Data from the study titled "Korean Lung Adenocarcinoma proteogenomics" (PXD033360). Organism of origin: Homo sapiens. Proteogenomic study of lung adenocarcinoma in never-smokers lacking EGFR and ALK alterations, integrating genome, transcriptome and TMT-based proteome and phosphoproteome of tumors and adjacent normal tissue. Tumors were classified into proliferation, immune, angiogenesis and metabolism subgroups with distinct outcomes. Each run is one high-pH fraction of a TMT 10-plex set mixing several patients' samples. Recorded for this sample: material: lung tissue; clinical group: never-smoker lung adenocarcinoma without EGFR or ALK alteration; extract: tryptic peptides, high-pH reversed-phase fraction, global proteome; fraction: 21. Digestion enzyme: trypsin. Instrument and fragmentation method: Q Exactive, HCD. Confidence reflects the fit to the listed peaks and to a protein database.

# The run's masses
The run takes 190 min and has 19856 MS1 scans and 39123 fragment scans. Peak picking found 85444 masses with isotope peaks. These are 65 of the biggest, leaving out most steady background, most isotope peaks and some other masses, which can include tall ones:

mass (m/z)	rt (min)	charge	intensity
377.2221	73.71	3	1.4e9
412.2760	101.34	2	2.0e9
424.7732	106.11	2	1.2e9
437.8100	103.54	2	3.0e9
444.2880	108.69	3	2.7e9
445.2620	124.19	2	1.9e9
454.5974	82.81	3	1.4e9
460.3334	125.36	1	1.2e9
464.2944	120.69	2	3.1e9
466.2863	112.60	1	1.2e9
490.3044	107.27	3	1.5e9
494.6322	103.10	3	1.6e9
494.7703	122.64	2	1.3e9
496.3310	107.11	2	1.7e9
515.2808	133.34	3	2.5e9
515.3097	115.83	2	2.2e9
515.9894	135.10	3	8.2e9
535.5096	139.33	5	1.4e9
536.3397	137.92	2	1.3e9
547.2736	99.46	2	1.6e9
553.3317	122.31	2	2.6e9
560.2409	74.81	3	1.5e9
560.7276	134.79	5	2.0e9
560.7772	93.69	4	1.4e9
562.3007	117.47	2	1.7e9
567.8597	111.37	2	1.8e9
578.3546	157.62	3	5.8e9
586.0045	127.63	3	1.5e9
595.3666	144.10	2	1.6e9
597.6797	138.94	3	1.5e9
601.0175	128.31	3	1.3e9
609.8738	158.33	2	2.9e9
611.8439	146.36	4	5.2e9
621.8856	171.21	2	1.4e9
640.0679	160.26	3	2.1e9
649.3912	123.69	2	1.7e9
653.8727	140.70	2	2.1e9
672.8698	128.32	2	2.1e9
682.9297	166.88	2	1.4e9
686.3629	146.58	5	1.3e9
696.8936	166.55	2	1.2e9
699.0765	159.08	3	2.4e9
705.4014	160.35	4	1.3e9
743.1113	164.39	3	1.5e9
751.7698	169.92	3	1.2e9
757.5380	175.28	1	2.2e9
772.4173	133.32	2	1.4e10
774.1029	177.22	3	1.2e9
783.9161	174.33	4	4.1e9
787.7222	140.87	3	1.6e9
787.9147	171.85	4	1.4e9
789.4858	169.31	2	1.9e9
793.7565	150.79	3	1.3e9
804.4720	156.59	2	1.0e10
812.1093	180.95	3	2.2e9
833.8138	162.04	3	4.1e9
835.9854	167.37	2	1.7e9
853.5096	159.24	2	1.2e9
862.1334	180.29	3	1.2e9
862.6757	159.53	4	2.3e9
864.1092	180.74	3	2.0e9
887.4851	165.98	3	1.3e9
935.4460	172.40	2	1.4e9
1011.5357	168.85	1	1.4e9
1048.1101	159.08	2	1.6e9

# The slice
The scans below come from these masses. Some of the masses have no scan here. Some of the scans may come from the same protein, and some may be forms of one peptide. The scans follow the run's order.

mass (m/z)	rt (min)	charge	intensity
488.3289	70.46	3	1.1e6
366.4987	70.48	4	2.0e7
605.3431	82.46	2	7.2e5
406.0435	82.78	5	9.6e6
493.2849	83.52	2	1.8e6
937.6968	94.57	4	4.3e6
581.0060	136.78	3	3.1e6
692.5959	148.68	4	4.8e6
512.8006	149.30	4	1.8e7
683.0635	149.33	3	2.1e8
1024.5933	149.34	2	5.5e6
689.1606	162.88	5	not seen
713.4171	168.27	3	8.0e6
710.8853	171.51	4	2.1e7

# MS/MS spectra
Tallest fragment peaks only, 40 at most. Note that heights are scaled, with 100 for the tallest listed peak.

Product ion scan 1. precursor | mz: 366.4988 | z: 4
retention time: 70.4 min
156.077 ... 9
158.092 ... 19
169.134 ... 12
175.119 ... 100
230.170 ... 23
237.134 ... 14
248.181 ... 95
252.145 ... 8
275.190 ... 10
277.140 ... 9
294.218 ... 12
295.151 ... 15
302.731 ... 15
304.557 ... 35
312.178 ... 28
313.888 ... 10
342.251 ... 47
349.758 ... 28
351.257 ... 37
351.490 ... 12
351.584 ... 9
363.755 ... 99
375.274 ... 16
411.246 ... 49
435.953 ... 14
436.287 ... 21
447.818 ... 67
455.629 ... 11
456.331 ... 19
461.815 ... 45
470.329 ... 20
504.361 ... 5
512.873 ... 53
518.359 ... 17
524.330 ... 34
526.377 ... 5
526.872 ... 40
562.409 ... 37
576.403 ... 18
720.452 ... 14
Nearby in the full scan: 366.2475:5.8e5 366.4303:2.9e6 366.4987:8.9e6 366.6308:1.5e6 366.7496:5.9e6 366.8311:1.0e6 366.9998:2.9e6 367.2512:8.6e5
Marked peaks: y1-NH3 at 158.092; y1 at 175.119; cleaved tag at 230.170; VH internal at 237.134; b1^2+ at 294.218; y2-NH3 at 295.151; y2 at 312.178; b4^3+ at 313.888; b5^3+ at 351.584; b2-NH3^2+ at 363.755; y3 at 411.246; b4-NH3^2+ at 461.815; b4^2+ at 470.329; b5-NH3^2+ at 518.359; y4 at 524.330; b5^2+ at 526.872; b6^2+ at 576.403; y6 at 720.452
Call: [TMT6plex]-K[TMT6plex]RPVIVHR
ID confidence: secure
Lower-ranked matches: none
Protein: Threonine--tRNA ligase 1, cytoplasmic (TARS1, P26639)

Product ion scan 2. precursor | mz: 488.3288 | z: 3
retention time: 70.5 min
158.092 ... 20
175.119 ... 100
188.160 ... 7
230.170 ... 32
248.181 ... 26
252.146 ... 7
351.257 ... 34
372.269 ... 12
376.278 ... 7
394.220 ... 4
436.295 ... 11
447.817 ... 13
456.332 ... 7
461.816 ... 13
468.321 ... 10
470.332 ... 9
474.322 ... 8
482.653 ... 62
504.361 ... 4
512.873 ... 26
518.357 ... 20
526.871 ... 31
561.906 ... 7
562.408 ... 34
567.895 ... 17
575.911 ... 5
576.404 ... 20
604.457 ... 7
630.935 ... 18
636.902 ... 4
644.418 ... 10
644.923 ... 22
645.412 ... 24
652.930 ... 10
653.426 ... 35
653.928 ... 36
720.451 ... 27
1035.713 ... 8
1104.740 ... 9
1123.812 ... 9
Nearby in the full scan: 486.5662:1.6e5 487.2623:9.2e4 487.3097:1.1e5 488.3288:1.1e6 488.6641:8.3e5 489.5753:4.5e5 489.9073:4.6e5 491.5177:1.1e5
The same neutral mass as scan 1, in a different charge state and at about the same time. Shared peaks include scan 1's b4^2+, b5^2+, b6^2+, y1 and y6.
Marked peaks: y1-NH3 at 158.092; y1 at 175.119; cleaved tag at 230.170; b2^2+ at 372.269; y3-NH3 at 394.220; b4-NH3^2+ at 461.816; b4^2+ at 470.332; parent-NH3^3+ at 482.653; b5-NH3^2+ at 518.357; b5^2+ at 526.871; b6-NH3^2+ at 567.895; b6^2+ at 576.404; y6 at 720.451; b5-NH3 at 1035.713
Call: [TMT6plex]-K[TMT6plex]RPVIVHR
ID confidence: secure
Lower-ranked matches: none
Protein: Threonine--tRNA ligase 1, cytoplasmic (TARS1, P26639)

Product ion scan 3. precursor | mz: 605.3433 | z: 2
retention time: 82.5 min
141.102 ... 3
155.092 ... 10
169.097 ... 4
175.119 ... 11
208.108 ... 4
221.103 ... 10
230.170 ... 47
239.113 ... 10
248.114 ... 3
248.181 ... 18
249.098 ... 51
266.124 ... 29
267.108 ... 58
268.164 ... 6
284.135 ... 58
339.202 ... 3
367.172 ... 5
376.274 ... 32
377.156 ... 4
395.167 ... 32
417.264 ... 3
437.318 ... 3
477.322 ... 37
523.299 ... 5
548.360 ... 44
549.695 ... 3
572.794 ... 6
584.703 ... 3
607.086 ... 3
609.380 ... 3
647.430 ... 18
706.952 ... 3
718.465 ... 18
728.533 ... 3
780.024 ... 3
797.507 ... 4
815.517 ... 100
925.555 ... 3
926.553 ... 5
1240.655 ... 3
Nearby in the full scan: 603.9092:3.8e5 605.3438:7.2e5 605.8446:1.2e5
Marked peaks: PA-CO internal at 141.102; PA internal at 169.097; cleaved tag at 230.170; a2 at 239.113; b2-H2O at 249.098; HQ internal at 266.124; b2 at 267.108; PAV internal at 268.164; PAVA internal at 339.202; a3 at 367.172; y1 at 376.274; b3-H2O at 377.156; b3 at 395.167; y2 at 477.322; y3 at 548.360; y4 at 647.430; y5 at 718.465; y6-H2O at 797.507; y6 at 815.517; y7-NH3 at 926.553
Call: [Acetyl]-SHQPAVATK[TMT6plex]
ID confidence: secure
Lower-ranked matches: none
Protein: Isoform 2 of Metalloreductase STEAP3 (STEAP3, Q658P3-2)

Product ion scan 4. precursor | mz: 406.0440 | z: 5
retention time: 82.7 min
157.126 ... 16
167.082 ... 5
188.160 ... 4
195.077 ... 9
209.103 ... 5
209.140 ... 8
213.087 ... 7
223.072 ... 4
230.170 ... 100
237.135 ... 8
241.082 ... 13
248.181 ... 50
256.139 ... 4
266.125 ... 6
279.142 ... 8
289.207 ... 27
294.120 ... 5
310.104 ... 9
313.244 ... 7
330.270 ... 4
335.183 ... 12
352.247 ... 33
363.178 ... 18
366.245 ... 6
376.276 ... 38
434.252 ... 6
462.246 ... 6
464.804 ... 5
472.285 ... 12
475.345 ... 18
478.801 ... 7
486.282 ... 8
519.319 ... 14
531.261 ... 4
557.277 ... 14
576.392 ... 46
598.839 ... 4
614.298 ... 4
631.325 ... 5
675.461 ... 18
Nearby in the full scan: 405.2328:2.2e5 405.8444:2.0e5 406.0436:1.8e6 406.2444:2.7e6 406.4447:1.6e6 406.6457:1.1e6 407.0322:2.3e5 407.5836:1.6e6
Marked peaks: cleaved tag at 230.170; GAH internal at 266.125; PGAH internal at 363.178; y1 at 376.276; PGAHV internal at 462.246; y2 at 475.345; b5-H2O^2+ at 486.282; y8^2+ at 519.319; b3-H2O at 557.277; y3 at 576.392; b8-H2O^2+ at 598.839; b4-H2O at 614.298; y4 at 675.461
Call: [TMT6plex]-EESGK[TMT6plex]PGAHVTVK[TMT6plex]
ID confidence: probable
Lower-ranked matches: none
Protein: Heterogeneous nuclear ribonucleoproteins A2/B1 (HNRNPA2B1, P22626)

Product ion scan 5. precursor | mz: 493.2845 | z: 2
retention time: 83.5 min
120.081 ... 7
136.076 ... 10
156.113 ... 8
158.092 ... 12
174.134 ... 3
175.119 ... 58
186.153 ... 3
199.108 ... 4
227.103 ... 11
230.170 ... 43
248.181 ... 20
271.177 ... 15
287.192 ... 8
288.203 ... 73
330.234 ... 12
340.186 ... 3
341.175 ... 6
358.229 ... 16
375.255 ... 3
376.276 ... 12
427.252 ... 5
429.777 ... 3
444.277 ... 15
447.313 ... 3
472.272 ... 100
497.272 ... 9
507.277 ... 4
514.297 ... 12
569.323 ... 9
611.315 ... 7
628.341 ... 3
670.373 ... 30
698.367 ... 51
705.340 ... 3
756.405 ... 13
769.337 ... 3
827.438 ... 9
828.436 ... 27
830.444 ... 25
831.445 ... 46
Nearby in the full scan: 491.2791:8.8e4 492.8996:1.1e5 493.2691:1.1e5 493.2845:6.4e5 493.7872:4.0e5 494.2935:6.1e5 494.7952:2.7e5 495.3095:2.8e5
Marked peaks: y1-NH3 at 158.092; y1 at 175.119; PE-CO internal at 199.108; PE internal at 227.103; cleaved tag at 230.170; y2-NH3 at 271.177; b1 at 287.192; y2 at 288.203; a2 at 330.234; PEL internal at 340.186; b2 at 358.229; a3 at 444.277; b3 at 472.272; y4-NH3 at 497.272; y4 at 514.297; b4 at 569.323; y5-NH3 at 611.315; y5 at 628.341; a5 at 670.373; b5 at 698.367
Call: [TMT6plex]-GANPELR
ID confidence: secure
Lower-ranked matches: none
Protein: Histone-lysine N-methyltransferase EHMT2 (EHMT2, Q96KQ7)

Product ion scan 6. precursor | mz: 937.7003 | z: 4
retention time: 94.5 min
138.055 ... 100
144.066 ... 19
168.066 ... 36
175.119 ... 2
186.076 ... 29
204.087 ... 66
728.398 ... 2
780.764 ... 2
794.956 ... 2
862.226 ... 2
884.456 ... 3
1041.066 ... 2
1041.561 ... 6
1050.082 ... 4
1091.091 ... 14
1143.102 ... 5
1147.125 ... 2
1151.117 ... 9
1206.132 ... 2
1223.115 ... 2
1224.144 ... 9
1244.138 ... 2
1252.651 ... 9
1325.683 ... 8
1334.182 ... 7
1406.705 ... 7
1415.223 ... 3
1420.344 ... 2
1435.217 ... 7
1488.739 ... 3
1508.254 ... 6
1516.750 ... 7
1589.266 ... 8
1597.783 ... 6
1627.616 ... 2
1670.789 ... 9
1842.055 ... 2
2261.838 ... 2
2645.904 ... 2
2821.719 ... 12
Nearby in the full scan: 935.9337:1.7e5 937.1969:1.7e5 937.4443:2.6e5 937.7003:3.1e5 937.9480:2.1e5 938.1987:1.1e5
Marked peaks: nothing assigned
Call: unidentified

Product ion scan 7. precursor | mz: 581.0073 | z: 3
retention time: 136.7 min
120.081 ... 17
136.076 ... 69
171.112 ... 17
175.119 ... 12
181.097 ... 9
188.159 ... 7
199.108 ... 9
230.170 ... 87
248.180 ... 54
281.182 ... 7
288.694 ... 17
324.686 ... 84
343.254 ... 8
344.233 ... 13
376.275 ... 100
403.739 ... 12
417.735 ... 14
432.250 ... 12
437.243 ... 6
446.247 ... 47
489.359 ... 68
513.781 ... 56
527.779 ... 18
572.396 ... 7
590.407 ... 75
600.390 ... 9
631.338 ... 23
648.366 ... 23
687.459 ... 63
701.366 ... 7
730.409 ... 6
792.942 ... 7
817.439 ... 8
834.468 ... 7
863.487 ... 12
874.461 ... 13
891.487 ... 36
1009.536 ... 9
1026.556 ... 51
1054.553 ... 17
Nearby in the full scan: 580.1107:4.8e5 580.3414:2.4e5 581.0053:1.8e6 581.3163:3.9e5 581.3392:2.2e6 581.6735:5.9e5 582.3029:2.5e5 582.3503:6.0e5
Marked peaks: imm F at 120.081; imm Y at 136.076; PT-CO internal at 171.112; PT-H2O internal at 181.097; PT internal at 199.108; cleaved tag at 230.170; b3^2+ at 324.686; y4^2+ at 344.233; y1 at 376.275; b5^2+ at 417.735; b6-H2O^2+ at 437.243; b6^2+ at 446.247; y2 at 489.359; b7^2+ at 527.779; y3-H2O at 572.396; y3 at 590.407; b3-NH3 at 631.338; b3 at 648.366; y4 at 687.459; b4-NH3 at 730.409; b5-NH3 at 817.439; b5 at 834.468; a6 at 863.487; b6-NH3 at 874.461; b6 at 891.487; a7 at 1026.556; b7 at 1054.553
Call: [TMT6plex]-RFDVSGYPTLK[TMT6plex]
ID confidence: uncertain
Lower-ranked matches: [TMT6plex]-RFDVSGYPTIK[TMT6plex] [uncertain]
These differ only by I and L, which have the same mass.
Protein: Protein disulfide-isomerase A4 (PDIA4, P13667)

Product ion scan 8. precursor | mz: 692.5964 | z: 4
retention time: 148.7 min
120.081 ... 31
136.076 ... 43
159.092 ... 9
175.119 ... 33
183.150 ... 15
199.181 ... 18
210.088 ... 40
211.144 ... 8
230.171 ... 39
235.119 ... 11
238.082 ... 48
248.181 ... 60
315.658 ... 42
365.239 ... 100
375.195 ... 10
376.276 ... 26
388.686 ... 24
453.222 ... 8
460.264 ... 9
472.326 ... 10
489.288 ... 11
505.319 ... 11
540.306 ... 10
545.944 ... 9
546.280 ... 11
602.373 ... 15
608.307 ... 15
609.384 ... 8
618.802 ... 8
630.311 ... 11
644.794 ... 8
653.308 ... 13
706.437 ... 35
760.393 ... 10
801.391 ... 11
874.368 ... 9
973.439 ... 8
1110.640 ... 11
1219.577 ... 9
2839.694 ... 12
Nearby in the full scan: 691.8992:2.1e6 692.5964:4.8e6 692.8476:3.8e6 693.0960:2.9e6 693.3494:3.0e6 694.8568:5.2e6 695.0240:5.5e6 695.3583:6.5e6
Marked peaks: nothing assigned
Call: unidentified

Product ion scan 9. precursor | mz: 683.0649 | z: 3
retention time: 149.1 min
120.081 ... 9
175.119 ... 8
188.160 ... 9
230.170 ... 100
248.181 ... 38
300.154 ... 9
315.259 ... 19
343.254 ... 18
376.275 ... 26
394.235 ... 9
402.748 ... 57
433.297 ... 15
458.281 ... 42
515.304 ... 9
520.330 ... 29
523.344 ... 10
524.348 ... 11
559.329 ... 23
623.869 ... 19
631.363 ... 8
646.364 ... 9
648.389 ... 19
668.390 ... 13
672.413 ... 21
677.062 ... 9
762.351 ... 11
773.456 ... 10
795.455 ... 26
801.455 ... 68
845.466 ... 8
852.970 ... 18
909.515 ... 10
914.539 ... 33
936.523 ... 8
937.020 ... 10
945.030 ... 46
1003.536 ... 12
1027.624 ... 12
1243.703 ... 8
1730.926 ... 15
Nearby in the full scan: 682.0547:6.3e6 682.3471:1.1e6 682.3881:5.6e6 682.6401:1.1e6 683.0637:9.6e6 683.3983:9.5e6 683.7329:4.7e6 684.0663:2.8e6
Marked peaks: cleaved tag at 230.170; a1 at 315.259; b1 at 343.254; y1 at 376.275; y5-NH3^2+ at 394.235; y5^2+ at 402.748; y2 at 433.297; b2 at 458.281; y3 at 520.330; b3 at 559.329; y9^2+ at 623.869; y4-NH3 at 631.363; y4 at 648.389; b4 at 672.413; parent-H2O^3+ at 677.062; a5 at 773.456; y12^2+ at 795.455; b5 at 801.455; y13^2+ at 852.970; b6 at 914.539; y7-NH3 at 1003.536; b7 at 1027.624; b9 at 1243.703
Call: [TMT6plex]-IDTIEIITDRQSGK[TMT6plex]
ID confidence: secure
Lower-ranked matches: none
Protein: Heterogeneous nuclear ribonucleoproteins A2/B1 (HNRNPA2B1, P22626)

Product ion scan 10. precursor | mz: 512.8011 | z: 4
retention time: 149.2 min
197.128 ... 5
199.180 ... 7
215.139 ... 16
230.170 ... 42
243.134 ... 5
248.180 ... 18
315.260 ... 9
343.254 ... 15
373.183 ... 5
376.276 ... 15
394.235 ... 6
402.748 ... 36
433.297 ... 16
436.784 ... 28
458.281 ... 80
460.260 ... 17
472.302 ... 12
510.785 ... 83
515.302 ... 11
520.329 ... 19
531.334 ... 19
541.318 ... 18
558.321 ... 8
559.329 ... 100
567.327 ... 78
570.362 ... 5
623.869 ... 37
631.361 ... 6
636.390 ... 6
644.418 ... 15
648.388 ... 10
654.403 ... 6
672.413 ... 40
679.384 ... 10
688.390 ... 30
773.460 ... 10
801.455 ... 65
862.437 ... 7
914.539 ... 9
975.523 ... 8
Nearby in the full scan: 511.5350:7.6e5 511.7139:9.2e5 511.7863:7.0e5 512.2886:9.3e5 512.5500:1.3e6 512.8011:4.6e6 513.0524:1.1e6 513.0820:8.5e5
Marked peaks: TI-H2O internal at 197.128; TI internal at 215.139; cleaved tag at 230.170; IE internal at 243.134; a1 at 315.260; b1 at 343.254; TDR internal at 373.183; y1 at 376.276; y5-NH3^2+ at 394.235; y5^2+ at 402.748; y2 at 433.297; b2 at 458.281; y6^2+ at 460.260; y7^2+ at 510.785; y3 at 520.329; a3 at 531.334; b3-H2O at 541.318; y8-H2O^2+ at 558.321; b3 at 559.329; y8^2+ at 567.327; y9^2+ at 623.869; y4-NH3 at 631.361; a4 at 644.418; y4 at 648.388; b4-H2O at 654.403; b4 at 672.413; y10-H2O^2+ at 679.384; y10^2+ at 688.390; a5 at 773.460; b5 at 801.455; b6 at 914.539
Call: [TMT6plex]-IDTIEIITDRQSGK[TMT6plex] with an M+1 precursor
ID confidence: secure
Lower-ranked matches: none
Protein: Heterogeneous nuclear ribonucleoproteins A2/B1 (HNRNPA2B1, P22626)

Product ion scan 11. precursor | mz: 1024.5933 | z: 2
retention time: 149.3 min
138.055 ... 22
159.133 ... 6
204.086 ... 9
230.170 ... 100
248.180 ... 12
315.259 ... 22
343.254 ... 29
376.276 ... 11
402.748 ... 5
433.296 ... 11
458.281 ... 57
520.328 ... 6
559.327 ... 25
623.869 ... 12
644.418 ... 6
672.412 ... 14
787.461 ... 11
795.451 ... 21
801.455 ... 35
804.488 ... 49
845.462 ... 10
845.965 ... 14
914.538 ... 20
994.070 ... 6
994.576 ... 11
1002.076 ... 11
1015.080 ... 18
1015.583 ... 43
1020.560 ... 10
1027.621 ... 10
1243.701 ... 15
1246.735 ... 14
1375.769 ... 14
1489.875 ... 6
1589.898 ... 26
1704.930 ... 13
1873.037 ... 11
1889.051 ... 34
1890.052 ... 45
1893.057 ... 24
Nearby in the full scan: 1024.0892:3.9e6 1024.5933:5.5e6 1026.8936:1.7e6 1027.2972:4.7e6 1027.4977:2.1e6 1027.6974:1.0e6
Marked peaks: cleaved tag at 230.170; a1 at 315.259; b1 at 343.254; y1 at 376.276; y2 at 433.296; b2 at 458.281; y3 at 520.328; b3 at 559.327; y9^2+ at 623.869; a4 at 644.418; b4 at 672.412; y5-NH3 at 787.461; y12^2+ at 795.451; b5 at 801.455; y5 at 804.488; b6 at 914.538; parent-H2O^2+ at 1015.080; parent-NH3^2+ at 1015.583; y7 at 1020.560; b7 at 1027.621; b9 at 1243.701; y9 at 1246.735; y10 at 1375.769; y12 at 1589.898; y13 at 1704.930
Call: [TMT6plex]-IDTIEIITDRQSGK[TMT6plex] with an M+1 precursor
ID confidence: secure
Lower-ranked matches: none
Protein: Heterogeneous nuclear ribonucleoproteins A2/B1 (HNRNPA2B1, P22626)

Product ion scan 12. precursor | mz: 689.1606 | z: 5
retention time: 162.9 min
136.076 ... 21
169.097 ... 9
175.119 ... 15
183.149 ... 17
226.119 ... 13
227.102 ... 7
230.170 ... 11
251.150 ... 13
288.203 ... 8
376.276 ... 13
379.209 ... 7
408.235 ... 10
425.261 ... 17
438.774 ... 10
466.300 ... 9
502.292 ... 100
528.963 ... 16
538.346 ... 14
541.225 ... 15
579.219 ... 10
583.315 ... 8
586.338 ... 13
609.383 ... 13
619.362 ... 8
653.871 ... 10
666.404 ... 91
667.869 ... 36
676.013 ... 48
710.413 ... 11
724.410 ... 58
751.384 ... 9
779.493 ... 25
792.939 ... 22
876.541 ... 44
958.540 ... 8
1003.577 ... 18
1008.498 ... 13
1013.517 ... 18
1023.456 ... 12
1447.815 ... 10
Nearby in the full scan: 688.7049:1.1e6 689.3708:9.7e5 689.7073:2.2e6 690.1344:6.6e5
Marked peaks: imm Y at 136.076; PA internal at 169.097; y1 at 175.119; PAG internal at 226.119; cleaved tag at 230.170; LH internal at 251.150; y2 at 288.203; GAIH internal at 379.209; y3-NH3 at 408.235; y3 at 425.261; y8^2+ at 438.774; b6^2+ at 502.292; b11^3+ at 528.963; y4 at 538.346; PAGAED internal at 541.225; HYYD internal at 579.219; b12^3+ at 583.315; b8^2+ at 586.338; y5 at 609.383; y6 at 666.404; b9^2+ at 667.869; b14^3+ at 676.013; b10^2+ at 724.410; y7 at 779.493; b11^2+ at 792.939; y8 at 876.541; b6 at 1003.577; b14^2+ at 1013.517; b10 at 1447.815
Call: [TMT6plex]-FILREDPAYLHYYDPAGAEDPLGAIHLR
ID confidence: secure
Lower-ranked matches: none
Protein: Pleckstrin (PLEK, P08567)

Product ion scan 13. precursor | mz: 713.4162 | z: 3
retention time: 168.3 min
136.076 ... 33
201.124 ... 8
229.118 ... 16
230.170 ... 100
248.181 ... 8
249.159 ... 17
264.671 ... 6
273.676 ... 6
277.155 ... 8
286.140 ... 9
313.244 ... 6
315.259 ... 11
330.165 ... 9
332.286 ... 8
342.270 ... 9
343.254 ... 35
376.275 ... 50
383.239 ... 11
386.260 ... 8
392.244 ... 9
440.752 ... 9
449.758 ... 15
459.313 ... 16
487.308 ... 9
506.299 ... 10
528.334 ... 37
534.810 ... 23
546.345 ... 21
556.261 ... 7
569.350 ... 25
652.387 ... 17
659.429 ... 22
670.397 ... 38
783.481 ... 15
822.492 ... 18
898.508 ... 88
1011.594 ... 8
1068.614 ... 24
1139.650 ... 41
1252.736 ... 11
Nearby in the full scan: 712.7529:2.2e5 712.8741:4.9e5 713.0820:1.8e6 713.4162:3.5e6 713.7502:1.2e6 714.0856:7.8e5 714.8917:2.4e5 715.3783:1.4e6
Marked peaks: imm Y at 136.076; LS internal at 201.124; ID internal at 229.118; cleaved tag at 230.170; LY-CO internal at 249.159; LY internal at 277.155; DLG internal at 286.140; a1 at 315.259; TID internal at 330.165; b1 at 343.254; y1 at 376.275; y2-CH4SO at 459.313; y3-CH4SO at 546.345; PETID internal at 556.261; b3 at 569.350; b4-H2O at 652.387; y4-CH4SO at 659.429; b4 at 670.397; b5 at 783.481; y5-CH4SO at 822.492; b6 at 898.508; b7 at 1011.594; b8 at 1068.614; b9 at 1139.650; b10 at 1252.736
Call: [TMT6plex]-LPETIDLGALYLSM[Oxidation]K[TMT6plex]
ID confidence: probable
Lower-ranked matches: none
Protein: Pleckstrin (PLEK, P08567)

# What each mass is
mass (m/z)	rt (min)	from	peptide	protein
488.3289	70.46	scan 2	[TMT6plex]-K[TMT6plex]RPVIVHR	TARS1
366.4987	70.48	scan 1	[TMT6plex]-K[TMT6plex]RPVIVHR	TARS1
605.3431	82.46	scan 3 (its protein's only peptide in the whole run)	[Acetyl]-SHQPAVATK[TMT6plex]	STEAP3 (rests on one peptide)
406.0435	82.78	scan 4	[TMT6plex]-EESGK[TMT6plex]PGAHVTVK[TMT6plex]	HNRNPA2B1
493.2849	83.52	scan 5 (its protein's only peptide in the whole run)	[TMT6plex]-GANPELR	EHMT2 (rests on one peptide)
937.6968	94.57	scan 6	unknown	-
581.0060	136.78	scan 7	[TMT6plex]-RFDVSGYPTLK[TMT6plex] (I or L uncertain)	PDIA4
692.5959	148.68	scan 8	unknown	-
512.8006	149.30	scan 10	[TMT6plex]-IDTIEIITDRQSGK[TMT6plex] with an M+1 precursor	HNRNPA2B1
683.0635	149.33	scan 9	[TMT6plex]-IDTIEIITDRQSGK[TMT6plex]	HNRNPA2B1
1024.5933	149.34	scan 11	[TMT6plex]-IDTIEIITDRQSGK[TMT6plex] with an M+1 precursor	HNRNPA2B1
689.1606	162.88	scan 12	[TMT6plex]-FILREDPAYLHYYDPAGAEDPLGAIHLR	PLEK
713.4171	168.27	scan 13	[TMT6plex]-LPETIDLGALYLSM[Oxidation]K[TMT6plex]	PLEK
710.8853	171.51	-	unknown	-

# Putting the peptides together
- Scans 4, 9, 10 and 11: 2 peptides of Heterogeneous nuclear ribonucleoproteins A2/B1 (HNRNPA2B1, P22626). These scans cover residues 100-112 and 138-151 of its 353 residues.
- Scans 12 and 13: 2 peptides of Pleckstrin (PLEK, P08567). These scans cover residues 120-134 and 266-293 of its 350 residues.